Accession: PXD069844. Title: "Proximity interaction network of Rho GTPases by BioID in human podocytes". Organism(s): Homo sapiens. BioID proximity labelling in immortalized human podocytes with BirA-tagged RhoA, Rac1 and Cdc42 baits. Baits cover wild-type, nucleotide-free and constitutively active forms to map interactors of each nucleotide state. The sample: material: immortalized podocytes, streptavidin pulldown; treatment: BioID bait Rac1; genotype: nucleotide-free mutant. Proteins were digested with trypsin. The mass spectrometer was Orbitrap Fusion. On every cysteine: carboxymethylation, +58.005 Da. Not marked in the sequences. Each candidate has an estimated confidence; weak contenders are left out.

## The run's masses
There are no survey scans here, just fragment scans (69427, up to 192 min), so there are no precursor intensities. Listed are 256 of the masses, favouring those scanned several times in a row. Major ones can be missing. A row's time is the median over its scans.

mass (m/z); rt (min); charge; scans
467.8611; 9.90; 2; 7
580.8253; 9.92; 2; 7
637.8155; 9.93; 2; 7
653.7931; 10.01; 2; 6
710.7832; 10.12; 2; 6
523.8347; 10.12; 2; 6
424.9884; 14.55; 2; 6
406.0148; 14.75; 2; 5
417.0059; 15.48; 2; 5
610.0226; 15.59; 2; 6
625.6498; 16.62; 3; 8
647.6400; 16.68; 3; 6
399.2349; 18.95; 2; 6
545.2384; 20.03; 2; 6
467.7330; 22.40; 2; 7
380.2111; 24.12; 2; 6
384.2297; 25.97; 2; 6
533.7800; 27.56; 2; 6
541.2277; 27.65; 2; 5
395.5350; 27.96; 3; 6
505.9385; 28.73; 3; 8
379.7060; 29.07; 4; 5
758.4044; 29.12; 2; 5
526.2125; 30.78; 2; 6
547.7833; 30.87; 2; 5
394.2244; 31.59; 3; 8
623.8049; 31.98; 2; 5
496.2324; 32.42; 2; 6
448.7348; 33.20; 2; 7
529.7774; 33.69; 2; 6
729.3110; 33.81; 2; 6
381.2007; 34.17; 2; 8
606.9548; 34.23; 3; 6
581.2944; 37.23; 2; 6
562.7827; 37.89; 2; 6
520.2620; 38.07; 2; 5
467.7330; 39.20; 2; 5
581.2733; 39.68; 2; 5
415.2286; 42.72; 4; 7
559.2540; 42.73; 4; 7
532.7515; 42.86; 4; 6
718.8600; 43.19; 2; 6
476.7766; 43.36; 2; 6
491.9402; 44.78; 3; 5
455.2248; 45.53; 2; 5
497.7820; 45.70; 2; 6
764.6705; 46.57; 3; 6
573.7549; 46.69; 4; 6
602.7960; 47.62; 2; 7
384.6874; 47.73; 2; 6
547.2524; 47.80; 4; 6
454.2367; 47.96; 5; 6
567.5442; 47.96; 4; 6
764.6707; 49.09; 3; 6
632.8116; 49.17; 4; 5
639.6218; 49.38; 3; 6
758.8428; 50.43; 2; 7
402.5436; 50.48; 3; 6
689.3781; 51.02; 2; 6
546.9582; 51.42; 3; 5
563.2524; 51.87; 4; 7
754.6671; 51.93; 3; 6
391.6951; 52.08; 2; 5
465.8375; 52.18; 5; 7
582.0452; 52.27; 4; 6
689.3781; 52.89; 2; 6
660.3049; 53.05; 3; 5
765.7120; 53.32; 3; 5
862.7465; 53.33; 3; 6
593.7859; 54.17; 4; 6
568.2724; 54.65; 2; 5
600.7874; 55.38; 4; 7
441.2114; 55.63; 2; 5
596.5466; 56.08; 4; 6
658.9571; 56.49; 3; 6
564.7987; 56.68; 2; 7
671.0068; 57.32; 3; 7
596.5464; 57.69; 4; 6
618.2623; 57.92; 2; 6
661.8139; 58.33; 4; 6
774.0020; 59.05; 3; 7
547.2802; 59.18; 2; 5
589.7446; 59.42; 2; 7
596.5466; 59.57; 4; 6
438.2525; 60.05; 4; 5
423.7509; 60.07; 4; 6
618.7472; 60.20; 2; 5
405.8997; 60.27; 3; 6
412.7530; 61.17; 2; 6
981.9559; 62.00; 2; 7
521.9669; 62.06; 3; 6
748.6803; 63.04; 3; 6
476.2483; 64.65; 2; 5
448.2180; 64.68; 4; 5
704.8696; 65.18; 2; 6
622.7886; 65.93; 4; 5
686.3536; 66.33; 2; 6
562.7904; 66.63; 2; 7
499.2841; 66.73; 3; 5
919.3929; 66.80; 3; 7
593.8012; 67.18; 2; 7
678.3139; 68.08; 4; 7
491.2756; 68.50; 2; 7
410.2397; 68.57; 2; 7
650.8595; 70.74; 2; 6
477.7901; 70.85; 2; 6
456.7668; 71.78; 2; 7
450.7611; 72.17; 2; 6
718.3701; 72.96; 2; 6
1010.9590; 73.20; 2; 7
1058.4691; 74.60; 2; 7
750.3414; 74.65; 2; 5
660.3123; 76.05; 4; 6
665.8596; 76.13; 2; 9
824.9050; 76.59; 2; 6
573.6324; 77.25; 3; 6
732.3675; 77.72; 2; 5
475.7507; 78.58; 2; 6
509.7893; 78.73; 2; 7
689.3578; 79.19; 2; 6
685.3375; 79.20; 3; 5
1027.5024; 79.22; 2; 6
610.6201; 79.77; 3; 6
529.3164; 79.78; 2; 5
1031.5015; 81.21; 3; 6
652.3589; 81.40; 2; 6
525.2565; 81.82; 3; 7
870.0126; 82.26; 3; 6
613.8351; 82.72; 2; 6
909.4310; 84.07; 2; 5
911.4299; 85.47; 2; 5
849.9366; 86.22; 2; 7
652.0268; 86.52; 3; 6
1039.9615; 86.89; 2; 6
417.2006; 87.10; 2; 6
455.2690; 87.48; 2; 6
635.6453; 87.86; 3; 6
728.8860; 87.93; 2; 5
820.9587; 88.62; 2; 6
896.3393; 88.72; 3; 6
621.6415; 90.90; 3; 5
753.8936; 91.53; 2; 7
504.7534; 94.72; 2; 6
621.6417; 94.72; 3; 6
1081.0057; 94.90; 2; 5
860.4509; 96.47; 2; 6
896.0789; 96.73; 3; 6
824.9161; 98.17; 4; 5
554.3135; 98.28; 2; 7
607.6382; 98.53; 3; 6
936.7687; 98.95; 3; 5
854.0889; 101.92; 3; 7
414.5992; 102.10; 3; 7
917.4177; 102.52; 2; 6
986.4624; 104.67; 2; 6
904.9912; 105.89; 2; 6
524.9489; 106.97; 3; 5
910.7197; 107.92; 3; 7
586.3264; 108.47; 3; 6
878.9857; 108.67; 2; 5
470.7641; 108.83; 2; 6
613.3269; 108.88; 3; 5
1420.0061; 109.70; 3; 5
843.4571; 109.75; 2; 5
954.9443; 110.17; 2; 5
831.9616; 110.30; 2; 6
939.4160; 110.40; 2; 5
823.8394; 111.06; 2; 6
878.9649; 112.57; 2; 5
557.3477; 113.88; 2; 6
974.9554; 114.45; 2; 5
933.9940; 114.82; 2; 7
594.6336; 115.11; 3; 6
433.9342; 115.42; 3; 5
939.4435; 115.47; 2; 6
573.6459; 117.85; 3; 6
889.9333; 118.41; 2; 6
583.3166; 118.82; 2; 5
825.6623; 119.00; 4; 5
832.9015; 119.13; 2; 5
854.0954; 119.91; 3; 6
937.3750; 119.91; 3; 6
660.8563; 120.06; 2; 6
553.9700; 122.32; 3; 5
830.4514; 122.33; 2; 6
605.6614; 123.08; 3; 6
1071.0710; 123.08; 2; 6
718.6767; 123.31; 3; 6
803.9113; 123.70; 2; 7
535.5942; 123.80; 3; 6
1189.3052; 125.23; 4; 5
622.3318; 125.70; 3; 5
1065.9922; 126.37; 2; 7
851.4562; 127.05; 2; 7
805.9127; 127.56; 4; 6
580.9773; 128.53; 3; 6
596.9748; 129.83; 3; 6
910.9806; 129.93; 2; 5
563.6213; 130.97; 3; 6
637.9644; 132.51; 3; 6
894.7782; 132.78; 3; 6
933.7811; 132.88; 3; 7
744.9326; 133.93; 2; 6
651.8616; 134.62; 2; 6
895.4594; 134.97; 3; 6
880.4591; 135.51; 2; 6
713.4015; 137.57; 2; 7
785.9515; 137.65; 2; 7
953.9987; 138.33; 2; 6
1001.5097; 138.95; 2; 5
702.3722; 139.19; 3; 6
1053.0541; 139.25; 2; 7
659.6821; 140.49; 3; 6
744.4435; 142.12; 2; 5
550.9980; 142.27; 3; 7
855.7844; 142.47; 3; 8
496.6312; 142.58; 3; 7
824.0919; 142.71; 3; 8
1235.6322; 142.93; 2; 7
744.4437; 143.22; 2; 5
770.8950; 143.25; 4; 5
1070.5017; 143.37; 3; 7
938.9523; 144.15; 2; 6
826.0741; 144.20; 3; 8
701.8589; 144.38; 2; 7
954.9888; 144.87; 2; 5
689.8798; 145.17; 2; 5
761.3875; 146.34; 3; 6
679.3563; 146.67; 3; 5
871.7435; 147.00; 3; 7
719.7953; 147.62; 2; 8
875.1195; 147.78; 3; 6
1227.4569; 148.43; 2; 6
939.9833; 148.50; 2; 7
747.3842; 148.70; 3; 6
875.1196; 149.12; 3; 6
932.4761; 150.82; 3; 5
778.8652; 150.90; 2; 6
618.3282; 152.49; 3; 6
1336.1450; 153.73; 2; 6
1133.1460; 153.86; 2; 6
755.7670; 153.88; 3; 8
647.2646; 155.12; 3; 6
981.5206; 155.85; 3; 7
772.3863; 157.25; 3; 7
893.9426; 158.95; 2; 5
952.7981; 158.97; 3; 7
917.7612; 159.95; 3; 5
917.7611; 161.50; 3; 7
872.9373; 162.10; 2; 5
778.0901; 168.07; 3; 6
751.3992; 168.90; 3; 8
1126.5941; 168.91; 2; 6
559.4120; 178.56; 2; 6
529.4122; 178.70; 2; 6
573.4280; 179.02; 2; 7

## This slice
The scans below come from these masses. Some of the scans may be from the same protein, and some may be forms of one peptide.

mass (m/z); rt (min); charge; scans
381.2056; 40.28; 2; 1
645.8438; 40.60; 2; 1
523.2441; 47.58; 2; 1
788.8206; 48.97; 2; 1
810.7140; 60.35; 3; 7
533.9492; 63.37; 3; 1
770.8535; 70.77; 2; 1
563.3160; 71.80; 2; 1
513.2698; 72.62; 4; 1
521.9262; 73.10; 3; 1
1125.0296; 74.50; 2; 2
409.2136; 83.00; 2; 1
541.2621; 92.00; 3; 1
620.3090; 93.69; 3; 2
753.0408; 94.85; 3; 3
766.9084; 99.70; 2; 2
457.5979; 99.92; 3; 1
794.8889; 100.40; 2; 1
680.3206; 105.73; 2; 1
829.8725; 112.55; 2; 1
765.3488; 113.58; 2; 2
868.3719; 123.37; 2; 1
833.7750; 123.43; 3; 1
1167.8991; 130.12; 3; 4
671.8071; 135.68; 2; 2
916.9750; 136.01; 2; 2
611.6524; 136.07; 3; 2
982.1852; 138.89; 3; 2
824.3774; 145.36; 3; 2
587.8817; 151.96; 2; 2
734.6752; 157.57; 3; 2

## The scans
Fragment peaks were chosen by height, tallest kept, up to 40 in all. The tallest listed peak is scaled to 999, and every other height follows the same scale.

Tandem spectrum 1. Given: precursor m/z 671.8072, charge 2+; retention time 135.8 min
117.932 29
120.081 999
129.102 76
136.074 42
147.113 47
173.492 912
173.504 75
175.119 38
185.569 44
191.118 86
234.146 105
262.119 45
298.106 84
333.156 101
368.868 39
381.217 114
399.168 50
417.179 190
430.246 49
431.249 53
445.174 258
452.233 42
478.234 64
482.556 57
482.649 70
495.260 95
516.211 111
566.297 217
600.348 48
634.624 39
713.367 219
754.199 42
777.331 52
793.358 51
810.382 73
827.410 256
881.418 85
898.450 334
Best match: [-17.0265]-QDAFANFANFSK (0.99)
Source protein: Clathrin interactor 1 (CLINT1, Q14677)
Fragment ions:
mz,ion
147.113,y1+
234.146,y2+
381.217,y3+
495.260,y4+
566.297,y5+
713.367,y6+
827.410,y7+
898.450,y8+
298.106,b3+
445.174,b4+
516.211,b5+
777.331,b7+
129.102,y1-H2O+
478.234,y4-NH3+
810.382,y7-NH3+
881.418,y8-NH3+
417.179,a4+
262.119,internal-NF
333.156,internal-FAN
120.081,Imm-F

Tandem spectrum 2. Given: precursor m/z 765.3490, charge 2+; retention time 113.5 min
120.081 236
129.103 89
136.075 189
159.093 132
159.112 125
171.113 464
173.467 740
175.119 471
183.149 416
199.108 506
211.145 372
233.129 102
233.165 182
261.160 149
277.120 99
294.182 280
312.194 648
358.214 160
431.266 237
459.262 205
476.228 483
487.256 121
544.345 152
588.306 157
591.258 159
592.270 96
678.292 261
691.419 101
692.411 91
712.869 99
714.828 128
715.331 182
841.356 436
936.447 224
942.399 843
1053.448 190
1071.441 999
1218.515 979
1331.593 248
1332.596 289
Best match: TPLFETYSDWDR (0.99)
Source protein: Myotubularin-related protein 10 (MTMR10, Q9NXD2)
Fragment ions:
mz,ion
175.119,y1+
476.228,y3+
591.258,y4+
678.292,y5+
841.356,y6+
942.399,y7+
1071.441,y8+
1218.515,y9+
1331.593,y10+
714.828,y11++
199.108,b2+
312.194,b3+
459.262,b4+
588.306,b5+
1053.448,y8-H2O+
294.182,b3-H2O+
171.113,a2+
431.266,a4+
183.149,internal-PL-CO
211.145,internal-PL
233.165,internal-LF-CO
261.160,internal-LF
277.120,internal-FE
358.214,internal-PLF
487.256,internal-PLFE
120.081,Imm-F
136.075,Imm-Y
159.093,Imm-W
715.331,y11++ M+1
1332.596,y10+ M+1

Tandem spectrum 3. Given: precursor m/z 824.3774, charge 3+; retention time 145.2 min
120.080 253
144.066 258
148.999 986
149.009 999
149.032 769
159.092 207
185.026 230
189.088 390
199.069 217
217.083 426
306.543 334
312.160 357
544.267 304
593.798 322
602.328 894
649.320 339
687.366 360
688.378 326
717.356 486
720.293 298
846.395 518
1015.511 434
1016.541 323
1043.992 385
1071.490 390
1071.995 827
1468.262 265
Best match: DTIGFDTLGHCFFLEDGIEQR (0.90)
Source protein: Cell surface hyaluronidase CEMIP2 (CEMIP2, Q9UHN6)
Fragment ions:
mz,ion
602.328,y5+
717.356,y6+
846.395,y7+
1071.490,y18++
217.083,b2+
199.069,b2-H2O+
312.160,b3-H2O+
189.088,a2+
120.080,Imm-F
1071.995,y18++ M+1

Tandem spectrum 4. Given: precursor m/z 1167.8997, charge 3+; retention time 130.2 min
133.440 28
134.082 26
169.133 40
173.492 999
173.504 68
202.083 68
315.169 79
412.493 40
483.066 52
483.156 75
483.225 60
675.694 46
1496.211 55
Best match: NSLPVPVLETYNTCDTPPPLNNLTPYRDDGK (0.60); alternatively other (0.40)
Source protein: Actin-binding protein WASF2 (WASF2, Q9Y6W5), if the peptide is right
Fragment ions:
mz,ion
1496.211,y26++
202.083,b2+
315.169,b3+

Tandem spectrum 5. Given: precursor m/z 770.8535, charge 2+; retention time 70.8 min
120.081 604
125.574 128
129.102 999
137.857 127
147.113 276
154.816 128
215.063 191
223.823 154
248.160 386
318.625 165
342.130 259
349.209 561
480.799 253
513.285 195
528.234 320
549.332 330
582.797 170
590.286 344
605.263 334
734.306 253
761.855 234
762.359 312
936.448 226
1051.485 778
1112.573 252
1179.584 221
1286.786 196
Best match: [+27.9949]-GEFKDEEETVTTK (0.90)
Source protein: Clathrin interactor 1 (CLINT1, Q14677)
Fragment ions:
mz,ion
147.113,y1+
248.160,y2+
349.209,y3+
549.332,y5+
936.448,y8+
1051.485,y9+
1179.584,y10+
590.286,y10++
215.063,b2+
605.263,b5+
734.306,b6+
129.102,y1-H2O+
761.855,p-H2O++
120.081,Imm-F
762.359,p-H2O++ M+1

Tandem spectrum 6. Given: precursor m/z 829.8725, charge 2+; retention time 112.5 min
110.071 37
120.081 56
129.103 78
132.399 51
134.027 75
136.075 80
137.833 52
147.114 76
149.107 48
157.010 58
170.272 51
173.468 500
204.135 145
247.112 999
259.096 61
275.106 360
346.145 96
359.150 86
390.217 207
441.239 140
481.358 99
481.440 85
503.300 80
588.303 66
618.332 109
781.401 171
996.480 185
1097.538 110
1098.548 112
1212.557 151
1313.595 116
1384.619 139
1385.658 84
Best match: CIATDTSQYDLWGK (0.99)
Source protein: Myotubularin-related protein 10 (MTMR10, Q9NXD2)
Fragment ions:
mz,ion
147.114,y1+
204.135,y2+
390.217,y3+
503.300,y4+
618.332,y5+
781.401,y6+
996.480,y8+
1097.538,y9+
1212.557,y10+
1313.595,y11+
1384.619,y12+
275.106,b2+
346.145,b3+
129.103,y1-H2O+
134.027,a1+
247.112,a2+
136.075,Imm-Y
1098.548,y9+ M+1

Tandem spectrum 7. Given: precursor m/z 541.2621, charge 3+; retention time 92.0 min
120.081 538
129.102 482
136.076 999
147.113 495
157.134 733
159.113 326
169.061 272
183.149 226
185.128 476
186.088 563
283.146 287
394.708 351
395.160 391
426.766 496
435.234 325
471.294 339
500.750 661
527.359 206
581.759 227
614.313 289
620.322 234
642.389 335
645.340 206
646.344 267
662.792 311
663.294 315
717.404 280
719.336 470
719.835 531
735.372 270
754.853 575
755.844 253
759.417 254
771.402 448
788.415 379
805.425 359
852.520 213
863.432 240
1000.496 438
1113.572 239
Best match: IALYCHQLNICSK (0.99)
Source protein: Catenin alpha-1 (CTNNA1, P35221) (or a close relative)
Fragment ions:
mz,ion
147.113,y1+
395.160,y3+
735.372,y6+
863.432,y7+
662.792,y10++
719.336,y11++
754.853,y12++
185.128,b2+
1000.496,b8+
500.750,b8++
614.313,b10++
129.102,y1-H2O+
157.134,a2+
136.076,Imm-Y
663.294,y10++ M+1
719.835,y11++ M+1

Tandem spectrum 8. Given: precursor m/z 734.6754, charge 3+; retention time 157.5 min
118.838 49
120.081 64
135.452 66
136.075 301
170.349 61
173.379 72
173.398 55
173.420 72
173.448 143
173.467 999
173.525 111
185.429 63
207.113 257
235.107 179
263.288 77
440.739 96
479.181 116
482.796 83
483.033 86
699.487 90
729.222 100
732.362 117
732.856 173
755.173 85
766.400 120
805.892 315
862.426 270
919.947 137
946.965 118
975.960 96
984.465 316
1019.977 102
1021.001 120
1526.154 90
Best match: YAEDIFGELFTQANTFASR plus a sodium ion in place of a proton (+21.982 Da), site not determined (0.40); alternatively other (0.60)
Source protein: Actin-binding protein WASF2 (WASF2, Q9Y6W5), if the peptide is right
Fragment ions:
mz,ion
766.400,y7+
732.362,y13++
805.892,y14++
862.426,y15++
919.947,y16++
984.465,y17++
1019.977,y18++
235.107,b2+
479.181,b4+
975.960,y17-NH3++
207.113,a2+
120.081,Imm-F
136.075,Imm-Y

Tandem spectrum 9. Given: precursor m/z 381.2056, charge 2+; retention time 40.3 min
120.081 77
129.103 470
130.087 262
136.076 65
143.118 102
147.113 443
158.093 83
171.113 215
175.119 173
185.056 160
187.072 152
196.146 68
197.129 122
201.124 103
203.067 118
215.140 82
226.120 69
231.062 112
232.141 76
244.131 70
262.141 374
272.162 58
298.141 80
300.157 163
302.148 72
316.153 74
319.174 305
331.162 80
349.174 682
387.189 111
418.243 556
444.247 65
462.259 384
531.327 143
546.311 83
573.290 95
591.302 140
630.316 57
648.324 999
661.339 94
Best match: LGELSDK (0.99)
Source protein: Clathrin interactor 1 (CLINT1, Q14677)
Fragment ions:
mz,ion
147.113,y1+
262.141,y2+
349.174,y3+
462.259,y4+
591.302,y5+
648.324,y6+
171.113,b2+
300.157,b3+
129.103,y1-H2O+
130.087,y1-NH3+
244.131,y2-H2O+
331.162,y3-H2O+
444.247,y4-H2O+
573.290,y5-H2O+
630.316,y6-H2O+
316.153,y6-NH3++
143.118,a2+
272.162,a3+
185.056,internal-SD-H2O
187.072,internal-GE
201.124,internal-LS
203.067,internal-SD
387.189,internal-GELS

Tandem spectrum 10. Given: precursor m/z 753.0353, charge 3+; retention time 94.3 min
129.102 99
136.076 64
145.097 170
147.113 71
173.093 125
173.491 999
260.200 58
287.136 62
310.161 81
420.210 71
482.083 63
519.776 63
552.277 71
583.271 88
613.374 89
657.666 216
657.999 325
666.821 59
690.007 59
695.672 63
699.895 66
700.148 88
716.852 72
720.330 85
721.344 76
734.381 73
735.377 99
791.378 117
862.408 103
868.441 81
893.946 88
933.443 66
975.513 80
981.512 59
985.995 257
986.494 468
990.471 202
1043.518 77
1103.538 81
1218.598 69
Best match: TANPSK[+226.0776]TIDLGAAAHYTGDK (0.90)
Source protein: Clathrin interactor 1 (CLINT1, Q14677)
Fragment ions:
mz,ion
147.113,y1+
420.210,y4+
583.271,y5+
720.330,y6+
791.378,y7+
862.408,y8+
933.443,y9+
990.471,y10+
1103.538,y11+
552.277,y11++
1218.598,y12+
716.852,y14++
893.946,y15++
985.995,y17++
695.672,y18+++
173.093,b2+
287.136,b3+
129.102,y1-H2O+
145.097,a2+
136.076,Imm-Y
986.494,y17++ M+1

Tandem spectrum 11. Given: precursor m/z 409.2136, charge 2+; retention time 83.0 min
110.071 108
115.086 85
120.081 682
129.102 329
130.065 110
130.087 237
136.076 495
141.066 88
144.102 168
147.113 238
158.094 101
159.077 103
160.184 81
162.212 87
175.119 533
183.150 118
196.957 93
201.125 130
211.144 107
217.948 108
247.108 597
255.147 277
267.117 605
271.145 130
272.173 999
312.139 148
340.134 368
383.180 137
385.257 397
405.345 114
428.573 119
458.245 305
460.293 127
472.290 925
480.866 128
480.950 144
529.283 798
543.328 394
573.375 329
Best match: [-17.0265]-QYASLPR (0.99)
Source protein: Partitioning defective 3 homolog B (PARD3B, Q8TEW8)
Fragment ions:
mz,ion
175.119,y1+
272.173,y2+
385.257,y3+
472.290,y4+
543.328,y5+
158.094,y1-NH3+
255.147,y2-NH3+
247.108,a2+
141.066,internal-AS-H2O
159.077,internal-AS
183.150,internal-LP-CO
201.125,internal-SL
211.144,internal-LP
136.076,Imm-Y

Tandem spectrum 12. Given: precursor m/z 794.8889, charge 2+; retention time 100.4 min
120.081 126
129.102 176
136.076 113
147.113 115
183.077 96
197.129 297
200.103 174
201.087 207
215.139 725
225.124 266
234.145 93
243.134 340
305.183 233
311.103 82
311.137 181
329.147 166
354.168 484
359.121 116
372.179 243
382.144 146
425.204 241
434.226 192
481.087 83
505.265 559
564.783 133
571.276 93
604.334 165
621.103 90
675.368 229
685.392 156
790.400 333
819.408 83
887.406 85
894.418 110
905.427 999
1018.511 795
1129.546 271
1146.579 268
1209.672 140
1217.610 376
Best match: ELEAQLDDAVAEASK (0.99)
Source protein: Serine/threonine-protein kinase MRCK beta (CDC42BPB, Q9Y5S2)
Fragment ions:
mz,ion
147.113,y1+
234.145,y2+
305.183,y3+
434.226,y4+
505.265,y5+
604.334,y6+
675.368,y7+
790.400,y8+
905.427,y9+
1018.511,y10+
1146.579,y11+
1217.610,y12+
243.134,b2+
372.179,b3+
571.276,b5+
129.102,y1-H2O+
887.406,y9-H2O+
1129.546,y11-NH3+
564.783,y11-H2O++
225.124,b2-H2O+
354.168,b3-H2O+
425.204,b4-H2O+
215.139,a2+
183.077,internal-EA-H2O
200.103,internal-AQ
201.087,internal-EA
311.137,internal-EAQ-H2O
329.147,internal-EAQ

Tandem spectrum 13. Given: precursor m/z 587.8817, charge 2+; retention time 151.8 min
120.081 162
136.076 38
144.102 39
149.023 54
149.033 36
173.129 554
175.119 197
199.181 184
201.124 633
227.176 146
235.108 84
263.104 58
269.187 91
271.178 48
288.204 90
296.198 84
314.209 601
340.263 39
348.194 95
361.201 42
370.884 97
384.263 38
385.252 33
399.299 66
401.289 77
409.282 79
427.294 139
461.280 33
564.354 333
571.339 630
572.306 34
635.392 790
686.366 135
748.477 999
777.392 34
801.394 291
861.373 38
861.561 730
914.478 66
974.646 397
Best match: SLLLLAYLIR (0.99)
Source protein: Clathrin interactor 1 (CLINT1, Q14677)
Fragment ions:
mz,ion
175.119,y1+
288.204,y2+
401.289,y3+
564.354,y4+
635.392,y5+
748.477,y6+
861.561,y7+
974.646,y8+
201.124,b2+
314.209,b3+
427.294,b4+
271.178,y2-NH3+
384.263,y3-NH3+
296.198,b3-H2O+
409.282,b4-H2O+
173.129,a2+
399.299,a4+
199.181,internal-LL-CO
227.176,internal-LL
235.108,internal-AY
340.263,internal-LLL
348.194,internal-LAY
461.280,internal-LLAY
136.076,Imm-Y

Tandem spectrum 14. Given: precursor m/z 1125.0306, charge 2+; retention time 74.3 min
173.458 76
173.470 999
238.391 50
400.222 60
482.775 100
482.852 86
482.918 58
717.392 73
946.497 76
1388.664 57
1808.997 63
Best match: TANLTGTDSPETDASASLQQNK (0.60); alternatively other (0.40)
Source protein: Partitioning defective 3 homolog B (PARD3B, Q8TEW8), if the peptide is right
Fragment ions:
mz,ion
717.392,y6+
946.497,y9+
1388.664,y13+
400.222,b4+

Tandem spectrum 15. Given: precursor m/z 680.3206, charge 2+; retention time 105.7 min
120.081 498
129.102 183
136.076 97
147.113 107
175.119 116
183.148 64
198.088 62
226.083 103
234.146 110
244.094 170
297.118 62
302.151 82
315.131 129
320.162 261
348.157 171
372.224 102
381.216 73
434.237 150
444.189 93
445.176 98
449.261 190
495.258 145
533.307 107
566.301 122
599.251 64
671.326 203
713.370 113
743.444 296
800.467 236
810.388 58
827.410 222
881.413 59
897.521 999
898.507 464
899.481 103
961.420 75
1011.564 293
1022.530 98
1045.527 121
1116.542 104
Relative to scan 1, this peptide measures about 17.03 Da heavier. Shared peaks include scan 1's y1+, y2+, y3+, y4+, y5+, y6+ and y7+. Shifted by that mass: scan 1's b3+ to 315.131.
Best match: QDAFANFANFSK (0.99)
Source protein: Clathrin interactor 1 (CLINT1, Q14677)
Fragment ions:
mz,ion
147.113,y1+
234.146,y2+
381.216,y3+
495.258,y4+
566.301,y5+
713.370,y6+
827.410,y7+
1045.527,y9+
1116.542,y10+
244.094,b2+
315.131,b3+
129.102,y1-H2O+
810.388,y7-NH3+
881.413,y8-NH3+
226.083,b2-H2O+
297.118,b3-H2O+
444.189,b4-H2O+
445.176,b4-NH3+
961.420,b9-H2O+
671.326,p-H2O++
120.081,Imm-F

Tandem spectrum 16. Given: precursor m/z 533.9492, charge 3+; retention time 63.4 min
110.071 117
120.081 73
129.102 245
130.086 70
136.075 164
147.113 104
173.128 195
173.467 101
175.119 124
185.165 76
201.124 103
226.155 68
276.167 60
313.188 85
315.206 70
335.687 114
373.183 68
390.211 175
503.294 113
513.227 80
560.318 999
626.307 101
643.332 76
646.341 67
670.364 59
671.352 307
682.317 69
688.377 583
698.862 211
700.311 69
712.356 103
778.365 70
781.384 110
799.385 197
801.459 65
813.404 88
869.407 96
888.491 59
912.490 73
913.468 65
Best match: PKEEEVSLQGINTR (0.99)
Source protein: Actin-binding protein WASF2 (WASF2, Q9Y6W5)
Fragment ions:
mz,ion
175.119,y1+
276.167,y2+
390.211,y3+
503.294,y4+
560.318,y5+
688.377,y6+
801.459,y7+
888.491,y8+
226.155,b2+
712.356,b6+
799.385,b7+
373.183,y3-NH3+
670.364,y6-H2O+
671.352,y6-NH3+
335.687,y6-H2O++
173.128,internal-SL-CO
201.124,internal-SL

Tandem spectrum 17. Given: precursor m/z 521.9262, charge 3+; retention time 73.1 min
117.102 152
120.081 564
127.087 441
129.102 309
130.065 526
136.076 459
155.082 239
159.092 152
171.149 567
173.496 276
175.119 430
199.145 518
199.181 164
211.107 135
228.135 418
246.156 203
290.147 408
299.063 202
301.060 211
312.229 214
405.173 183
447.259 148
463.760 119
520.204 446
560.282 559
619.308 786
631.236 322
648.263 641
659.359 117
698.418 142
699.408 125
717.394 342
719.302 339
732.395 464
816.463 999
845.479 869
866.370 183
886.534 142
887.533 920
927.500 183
Best match: VKELVEFAQDDDR (0.99)
Source protein: Clathrin interactor 1 (CLINT1, Q14677)
Fragment ions:
mz,ion
175.119,y1+
290.147,y2+
405.173,y3+
520.204,y4+
648.263,y5+
719.302,y6+
866.370,y7+
698.418,b6+
845.479,b7+
631.236,y5-NH3+
120.081,Imm-F

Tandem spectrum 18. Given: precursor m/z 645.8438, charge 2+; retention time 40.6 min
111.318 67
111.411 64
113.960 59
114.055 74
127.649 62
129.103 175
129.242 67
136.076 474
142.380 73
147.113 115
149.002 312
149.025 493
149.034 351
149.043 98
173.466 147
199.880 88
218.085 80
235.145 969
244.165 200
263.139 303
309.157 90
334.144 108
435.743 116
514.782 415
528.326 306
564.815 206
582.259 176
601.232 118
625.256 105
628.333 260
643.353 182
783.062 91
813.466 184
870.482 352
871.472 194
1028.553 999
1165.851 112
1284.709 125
Best match: YVGTGGIDQKPR (0.90)
Source protein: Cell surface hyaluronidase CEMIP2 (CEMIP2, Q9UHN6)
Fragment ions:
mz,ion
528.326,y4+
643.353,y5+
813.466,y7+
870.482,y8+
435.743,y8++
1028.553,y10+
514.782,y10++
263.139,b2+
235.145,a2+
136.076,Imm-Y

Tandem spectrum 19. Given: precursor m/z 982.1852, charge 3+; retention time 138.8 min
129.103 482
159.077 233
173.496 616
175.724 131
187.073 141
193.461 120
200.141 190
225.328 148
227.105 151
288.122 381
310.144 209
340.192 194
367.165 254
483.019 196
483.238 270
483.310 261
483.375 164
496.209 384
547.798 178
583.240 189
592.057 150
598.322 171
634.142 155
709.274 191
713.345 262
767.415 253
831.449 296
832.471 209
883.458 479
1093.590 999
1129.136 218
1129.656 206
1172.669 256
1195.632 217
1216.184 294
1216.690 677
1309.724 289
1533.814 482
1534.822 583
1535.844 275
Best match: EPTGESSGLQLLAKPELTPLGIFYNNR (0.90)
Source protein: Cell surface hyaluronidase CEMIP2 (CEMIP2, Q9UHN6)
Fragment ions:
mz,ion
713.345,y5+
883.458,y7+
1093.590,y9+
1533.814,y13+
767.415,y13++
1172.669,y21++
1216.184,y22++
227.105,b2+
310.144,b3-H2O+
367.165,b4-H2O+
496.209,b5-H2O+
583.240,b6-H2O+
159.077,internal-TG
187.073,internal-GE
200.141,internal-AK
288.122,internal-TGE
340.192,internal-PEL
1216.690,y22++ M+1
1534.822,y13+ M+1

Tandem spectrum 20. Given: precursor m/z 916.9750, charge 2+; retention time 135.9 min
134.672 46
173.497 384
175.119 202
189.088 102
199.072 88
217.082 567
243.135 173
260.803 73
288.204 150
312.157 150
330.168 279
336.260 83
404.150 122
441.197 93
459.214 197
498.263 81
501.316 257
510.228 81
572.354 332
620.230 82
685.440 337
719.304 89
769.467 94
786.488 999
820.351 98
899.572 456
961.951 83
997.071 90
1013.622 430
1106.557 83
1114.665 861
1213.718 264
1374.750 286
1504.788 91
Best match: SELECVTNITLANVIR (0.99)
Source protein: Actin-binding protein WASF2 (WASF2, Q9Y6W5)
Fragment ions:
mz,ion
175.119,y1+
288.204,y2+
501.316,y4+
572.354,y5+
685.440,y6+
786.488,y7+
899.572,y8+
1013.622,y9+
1114.665,y10+
1213.718,y11+
1374.750,y12+
217.082,b2+
330.168,b3+
459.214,b4+
620.230,b5+
719.304,b6+
820.351,b7+
769.467,y7-NH3+
199.072,b2-H2O+
312.157,b3-H2O+
441.197,b4-H2O+
189.088,a2+
243.135,internal-EL
404.150,internal-LEC

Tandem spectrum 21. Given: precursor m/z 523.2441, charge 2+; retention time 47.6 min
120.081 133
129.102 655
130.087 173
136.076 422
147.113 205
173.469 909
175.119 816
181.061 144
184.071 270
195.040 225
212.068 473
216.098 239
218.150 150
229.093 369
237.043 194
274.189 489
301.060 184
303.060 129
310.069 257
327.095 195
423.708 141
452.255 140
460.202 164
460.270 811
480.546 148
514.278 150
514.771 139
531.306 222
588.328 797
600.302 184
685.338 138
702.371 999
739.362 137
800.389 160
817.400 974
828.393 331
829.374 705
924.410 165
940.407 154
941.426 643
Best match: NNDNGAWVR (0.99)
Source protein: Cell surface hyaluronidase CEMIP2 (CEMIP2, Q9UHN6)
Fragment ions:
mz,ion
175.119,y1+
274.189,y2+
460.270,y3+
531.306,y4+
588.328,y5+
702.371,y6+
817.400,y7+
229.093,b2+
514.278,y4-NH3+
685.338,y6-NH3+
212.068,b2-NH3+
327.095,b3-NH3+

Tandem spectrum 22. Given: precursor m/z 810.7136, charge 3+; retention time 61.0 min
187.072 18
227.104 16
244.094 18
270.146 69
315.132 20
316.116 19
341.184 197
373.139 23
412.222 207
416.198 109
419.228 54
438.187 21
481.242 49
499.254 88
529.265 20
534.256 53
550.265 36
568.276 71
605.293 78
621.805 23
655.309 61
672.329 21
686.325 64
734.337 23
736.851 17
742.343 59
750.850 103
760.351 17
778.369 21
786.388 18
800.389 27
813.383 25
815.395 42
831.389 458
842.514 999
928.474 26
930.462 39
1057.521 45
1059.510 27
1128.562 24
Best match: [+42.0106]-NIAKTESSPSEASQHSM[+15.9949]QSPQK (0.25); alternatively other (0.75)
Source protein: Sex comb on midleg-like protein 2 (SCML2, Q9UQR0), if the peptide is right
Fragment ions:
mz,ion
270.146,b2+
341.184,b3+
1057.521,b10+
529.265,b10++
736.851,b14++

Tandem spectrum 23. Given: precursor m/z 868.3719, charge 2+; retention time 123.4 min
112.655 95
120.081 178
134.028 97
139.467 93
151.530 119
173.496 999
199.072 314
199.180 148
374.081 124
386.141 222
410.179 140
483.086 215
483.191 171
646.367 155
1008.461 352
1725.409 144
Best match: [-17.0265]-QLCVNEPFEETEEK (0.60); alternatively other (0.40)
Source protein: Myotubularin-related protein 10 (MTMR10, Q9NXD2), if the peptide is right
Fragment ions:
mz,ion
1008.461,y8+
386.141,b3+
120.081,Imm-F

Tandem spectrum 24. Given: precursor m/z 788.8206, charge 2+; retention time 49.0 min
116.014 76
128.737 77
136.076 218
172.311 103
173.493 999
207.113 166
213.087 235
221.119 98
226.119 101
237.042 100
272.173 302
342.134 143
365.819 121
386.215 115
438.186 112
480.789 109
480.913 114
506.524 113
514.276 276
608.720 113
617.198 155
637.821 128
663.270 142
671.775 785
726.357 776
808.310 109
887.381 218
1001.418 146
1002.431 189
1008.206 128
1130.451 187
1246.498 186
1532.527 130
Best match: YAPDENCPDQNPR (0.99)
Source protein: Cell surface hyaluronidase CEMIP2 (CEMIP2, Q9UHN6)
Fragment ions:
mz,ion
272.173,y2+
386.215,y3+
514.276,y4+
726.357,y6+
887.381,y7+
1001.418,y8+
1130.451,y9+
671.775,y11++
663.270,y11-NH3++
207.113,a2+
213.087,internal-PD
342.134,internal-PDE
136.076,Imm-Y

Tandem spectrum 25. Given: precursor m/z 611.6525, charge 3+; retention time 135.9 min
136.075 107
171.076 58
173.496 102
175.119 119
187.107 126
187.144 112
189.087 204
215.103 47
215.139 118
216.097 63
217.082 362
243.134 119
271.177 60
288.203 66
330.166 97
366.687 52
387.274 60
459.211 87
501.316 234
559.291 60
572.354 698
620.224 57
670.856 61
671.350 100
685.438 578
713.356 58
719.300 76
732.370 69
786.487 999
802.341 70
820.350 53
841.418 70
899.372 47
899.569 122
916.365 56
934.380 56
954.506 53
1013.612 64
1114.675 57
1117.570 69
Same neutral mass as scan 20, in a different charge state and at about the same time. Shared peaks include scan 20's y2+, y4+, y5+, y6+, y7+, y8+, y9+ and y10+.
Best match: SELECVTNITLANVIR (0.99)
Source protein: Actin-binding protein WASF2 (WASF2, Q9Y6W5)
Fragment ions:
mz,ion
175.119,y1+
288.203,y2+
387.274,y3+
501.316,y4+
572.354,y5+
685.438,y6+
786.487,y7+
899.569,y8+
1013.612,y9+
1114.675,y10+
217.082,b2+
330.166,b3+
459.211,b4+
620.224,b5+
719.300,b6+
820.350,b7+
934.380,b8+
271.177,y2-NH3+
802.341,b7-H2O+
916.365,b8-H2O+
189.087,a2+
187.144,internal-IT-CO
215.139,internal-IT
216.097,internal-TN
243.134,internal-EL

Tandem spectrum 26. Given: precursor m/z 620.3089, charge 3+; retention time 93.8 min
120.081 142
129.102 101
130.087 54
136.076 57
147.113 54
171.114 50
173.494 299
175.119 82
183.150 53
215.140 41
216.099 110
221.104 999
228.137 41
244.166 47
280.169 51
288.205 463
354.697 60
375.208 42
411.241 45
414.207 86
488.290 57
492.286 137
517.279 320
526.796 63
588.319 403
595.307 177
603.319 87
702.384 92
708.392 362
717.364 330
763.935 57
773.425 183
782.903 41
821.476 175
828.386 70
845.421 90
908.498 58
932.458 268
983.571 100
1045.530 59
Best match: ELRNDWTVQEFFFK (0.90)
Source protein: Isoform 6 of E3 ubiquitin-protein ligase parkin (PRKN, O60260-6)
Fragment ions:
mz,ion
147.113,y1+
588.319,y4+
717.364,y5+
845.421,y6+
1045.530,y8+
129.102,y1-H2O+
130.087,y1-NH3+
828.386,y6-NH3+
414.207,y6-H2O++
215.140,a2+
120.081,Imm-F

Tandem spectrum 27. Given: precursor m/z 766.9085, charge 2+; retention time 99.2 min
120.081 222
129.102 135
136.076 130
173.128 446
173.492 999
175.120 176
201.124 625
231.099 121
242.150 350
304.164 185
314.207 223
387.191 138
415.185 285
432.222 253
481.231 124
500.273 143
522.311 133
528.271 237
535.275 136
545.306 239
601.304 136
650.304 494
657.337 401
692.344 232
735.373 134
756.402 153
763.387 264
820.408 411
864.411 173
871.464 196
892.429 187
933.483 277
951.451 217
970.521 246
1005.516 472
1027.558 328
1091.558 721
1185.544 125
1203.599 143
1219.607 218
Best match: SLLQGTIQM[+15.9949]IQER (0.99)
Source protein: Cell surface hyaluronidase CEMIP2 (CEMIP2, Q9UHN6)
Fragment ions:
mz,ion
175.120,y1+
304.164,y2+
432.222,y3+
545.306,y4+
692.344,y5+
820.408,y6+
933.483,y7+
1091.558,y9+
1219.607,y10+
201.124,b2+
314.207,b3+
528.271,y4-NH3+
756.402,y6-CH4SO+
1027.558,y9-CH4SO+
601.304,y10-H2O++
970.521,b9-H2O+
173.128,a2+
242.150,internal-LQ

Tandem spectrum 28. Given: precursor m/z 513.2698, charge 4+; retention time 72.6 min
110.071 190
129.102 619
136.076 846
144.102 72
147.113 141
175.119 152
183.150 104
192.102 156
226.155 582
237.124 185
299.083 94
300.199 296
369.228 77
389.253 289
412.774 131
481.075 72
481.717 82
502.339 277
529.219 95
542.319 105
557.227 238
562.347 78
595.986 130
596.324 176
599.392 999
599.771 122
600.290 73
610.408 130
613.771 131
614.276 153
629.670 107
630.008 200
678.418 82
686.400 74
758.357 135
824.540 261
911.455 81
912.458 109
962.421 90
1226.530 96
Best match: YTCHVQHEGLPKPLTLR (0.99)
Source protein: HLA class I histocompatibility antigen, A alpha chain (HLA-A, P04439) (or a close relative)
Fragment ions:
mz,ion
175.119,y1+
389.253,y3+
502.339,y4+
599.392,y5+
300.199,y5++
824.540,y7+
412.774,y7++
562.347,y10++
542.319,y14+++
595.986,y15+++
629.670,y16+++
557.227,b9++
1226.530,b10+
613.771,b10++
686.400,y12-NH3++
237.124,a2+
226.155,internal-PK
299.083,internal-CH
110.071,Imm-H
136.076,Imm-Y
596.324,y15+++ M+1
614.276,b10++ M+1
630.008,y16+++ M+1

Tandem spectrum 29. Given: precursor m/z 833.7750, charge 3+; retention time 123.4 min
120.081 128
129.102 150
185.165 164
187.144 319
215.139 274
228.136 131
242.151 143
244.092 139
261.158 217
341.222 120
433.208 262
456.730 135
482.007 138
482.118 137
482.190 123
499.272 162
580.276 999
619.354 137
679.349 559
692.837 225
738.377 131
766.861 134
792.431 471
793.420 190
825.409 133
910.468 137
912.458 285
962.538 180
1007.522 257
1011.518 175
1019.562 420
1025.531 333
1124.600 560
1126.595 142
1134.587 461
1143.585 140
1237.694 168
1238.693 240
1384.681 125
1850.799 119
Best match: LTSDATVHSIVIQDGGLLVFGDNK (0.99)
Source protein: Cell surface hyaluronidase CEMIP2 (CEMIP2, Q9UHN6)
Fragment ions:
mz,ion
261.158,y2+
433.208,y4+
580.276,y5+
679.349,y6+
792.431,y7+
962.538,y9+
1019.562,y10+
1134.587,y11+
215.139,b2+
825.409,b8+
912.458,b9+
456.730,b9++
1025.531,b10+
1124.600,b11+
1237.694,b12+
619.354,b12++
129.102,y1-H2O+
1007.522,b10-H2O+
187.144,a2+
228.136,internal-GGL
242.151,internal-IQ
341.222,internal-VIQ
120.081,Imm-F
1238.693,b12+ M+1

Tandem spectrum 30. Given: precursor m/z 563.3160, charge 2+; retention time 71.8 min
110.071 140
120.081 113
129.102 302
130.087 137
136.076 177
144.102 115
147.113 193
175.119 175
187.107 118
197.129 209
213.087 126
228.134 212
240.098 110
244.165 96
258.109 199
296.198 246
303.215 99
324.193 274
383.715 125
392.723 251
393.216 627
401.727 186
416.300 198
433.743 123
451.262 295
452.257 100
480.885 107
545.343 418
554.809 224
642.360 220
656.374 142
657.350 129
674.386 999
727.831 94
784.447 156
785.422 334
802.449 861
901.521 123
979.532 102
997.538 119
Best match: [-17.0265]-QLVQEELRK (0.99)
Source protein: Serine/threonine-protein kinase MRCK beta (CDC42BPB, Q9Y5S2)
Fragment ions:
mz,ion
147.113,y1+
303.215,y2+
416.300,y3+
545.343,y4+
674.386,y5+
802.449,y6+
401.727,y6++
901.521,y7+
451.262,y7++
324.193,b3+
452.257,b4+
979.532,b8+
129.102,y1-H2O+
130.087,y1-NH3+
656.374,y5-H2O+
785.422,y6-NH3+
392.723,y6-H2O++
393.216,y6-NH3++
197.129,a2+
296.198,a3+
554.809,p-NH3++
228.134,internal-VQ
240.098,internal-QE-H2O
258.109,internal-QE

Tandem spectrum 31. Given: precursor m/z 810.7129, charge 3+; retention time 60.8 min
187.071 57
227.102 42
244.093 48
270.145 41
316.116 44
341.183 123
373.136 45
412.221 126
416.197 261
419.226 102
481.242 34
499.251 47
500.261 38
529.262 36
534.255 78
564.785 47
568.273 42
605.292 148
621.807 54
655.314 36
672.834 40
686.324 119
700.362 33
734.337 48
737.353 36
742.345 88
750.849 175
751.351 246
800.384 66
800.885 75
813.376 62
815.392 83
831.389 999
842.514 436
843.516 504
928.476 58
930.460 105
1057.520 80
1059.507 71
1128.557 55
Best match: none found

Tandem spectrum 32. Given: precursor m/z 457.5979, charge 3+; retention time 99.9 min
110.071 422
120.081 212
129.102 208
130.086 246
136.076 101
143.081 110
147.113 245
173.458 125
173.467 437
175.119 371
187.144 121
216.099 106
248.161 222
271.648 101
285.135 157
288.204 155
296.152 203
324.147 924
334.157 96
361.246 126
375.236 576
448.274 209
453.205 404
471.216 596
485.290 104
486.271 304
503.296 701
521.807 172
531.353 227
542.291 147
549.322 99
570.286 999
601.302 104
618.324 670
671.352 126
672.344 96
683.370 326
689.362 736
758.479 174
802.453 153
Best match: NTLFHNLGLLTK (0.99)
Source protein: Cell surface hyaluronidase CEMIP2 (CEMIP2, Q9UHN6)
Fragment ions:
mz,ion
147.113,y1+
248.161,y2+
361.246,y3+
531.353,y5+
758.479,y7+
448.274,y8++
521.807,y9++
216.099,b2+
129.102,y1-H2O+
130.086,y1-NH3+
110.071,Imm-H
120.081,Imm-F

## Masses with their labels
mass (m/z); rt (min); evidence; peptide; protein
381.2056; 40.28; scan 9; LGELSDK; CLINT1
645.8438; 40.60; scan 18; YVGTGGIDQKPR; CEMIP2
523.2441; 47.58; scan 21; NNDNGAWVR; CEMIP2
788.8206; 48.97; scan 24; YAPDENCPDQNPR; CEMIP2
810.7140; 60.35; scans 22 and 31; [+42.0106]-NIAKTESSPSEASQHSM[+15.9949]QSPQK (only a guess); SCML2, if the peptide is right
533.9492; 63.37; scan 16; PKEEEVSLQGINTR; WASF2
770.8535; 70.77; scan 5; [+27.9949]-GEFKDEEETVTTK; CLINT1
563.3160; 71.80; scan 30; [-17.0265]-QLVQEELRK; CDC42BPB
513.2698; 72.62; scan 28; YTCHVQHEGLPKPLTLR; HLA-A (or a close relative)
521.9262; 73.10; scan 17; VKELVEFAQDDDR; CLINT1
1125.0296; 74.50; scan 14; TANLTGTDSPETDASASLQQNK (uncertain); PARD3B, if the peptide is right
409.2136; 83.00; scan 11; [-17.0265]-QYASLPR; PARD3B
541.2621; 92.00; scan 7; IALYCHQLNICSK; CTNNA1 (or a close relative)
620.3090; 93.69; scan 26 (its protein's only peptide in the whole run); ELRNDWTVQEFFFK; PRKN (rests on one peptide)
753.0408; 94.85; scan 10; TANPSK[+226.0776]TIDLGAAAHYTGDK; CLINT1
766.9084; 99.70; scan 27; SLLQGTIQM[+15.9949]IQER; CEMIP2
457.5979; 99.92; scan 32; NTLFHNLGLLTK; CEMIP2
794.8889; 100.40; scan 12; ELEAQLDDAVAEASK; CDC42BPB
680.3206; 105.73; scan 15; QDAFANFANFSK; CLINT1
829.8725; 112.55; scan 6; CIATDTSQYDLWGK; MTMR10
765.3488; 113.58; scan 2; TPLFETYSDWDR; MTMR10
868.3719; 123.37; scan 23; [-17.0265]-QLCVNEPFEETEEK (uncertain); MTMR10, if the peptide is right
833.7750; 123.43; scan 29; LTSDATVHSIVIQDGGLLVFGDNK; CEMIP2
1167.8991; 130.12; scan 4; NSLPVPVLETYNTCDTPPPLNNLTPYRDDGK (uncertain); WASF2, if the peptide is right
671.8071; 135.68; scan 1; [-17.0265]-QDAFANFANFSK; CLINT1
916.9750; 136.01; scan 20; SELECVTNITLANVIR; WASF2
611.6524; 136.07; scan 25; SELECVTNITLANVIR; WASF2
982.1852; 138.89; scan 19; EPTGESSGLQLLAKPELTPLGIFYNNR; CEMIP2
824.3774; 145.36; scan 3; DTIGFDTLGHCFFLEDGIEQR; CEMIP2
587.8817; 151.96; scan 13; SLLLLAYLIR; CLINT1
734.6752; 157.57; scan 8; YAEDIFGELFTQANTFASR + a sodium ion in place of a proton (+21.982 Da) (site open) (only a guess); WASF2, if the peptide is right

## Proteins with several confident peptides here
- Scans 1, 5, 9, 10, 13, 15 and 17: 6 peptides of Clathrin interactor 1 (CLINT1, Q14677). These scans cover residues 82-91, 132-144, 201-207, 248-260, 278-297 and 614-625 of its 625 residues.
- Scans 2 and 6: 2 peptides of Myotubularin-related protein 10 (MTMR10, Q9NXD2). These scans cover residues 54-67 and 218-229 of its 777 residues. Scan 23 may belong here too.
- Scans 3, 18, 19, 21, 24, 27, 29 and 32: 8 peptides of Cell surface hyaluronidase CEMIP2 (CEMIP2, Q9UHN6). These scans cover residues 107-119, 143-166, 321-333, 594-626, 694-720, 782-790 and 847-858 of its 1383 residues.
- Scans 12 and 30: 2 peptides of Serine/threonine-protein kinase MRCK beta (CDC42BPB, Q9Y5S2). These scans cover residues 628-642 and 891-899 of its 1711 residues.
- Scans 16, 20 and 25: 2 peptides of Actin-binding protein WASF2 (WASF2, Q9Y6W5). These scans cover residues 23-38 and 84-97 of its 498 residues. Scans 4 and 8 may belong here too.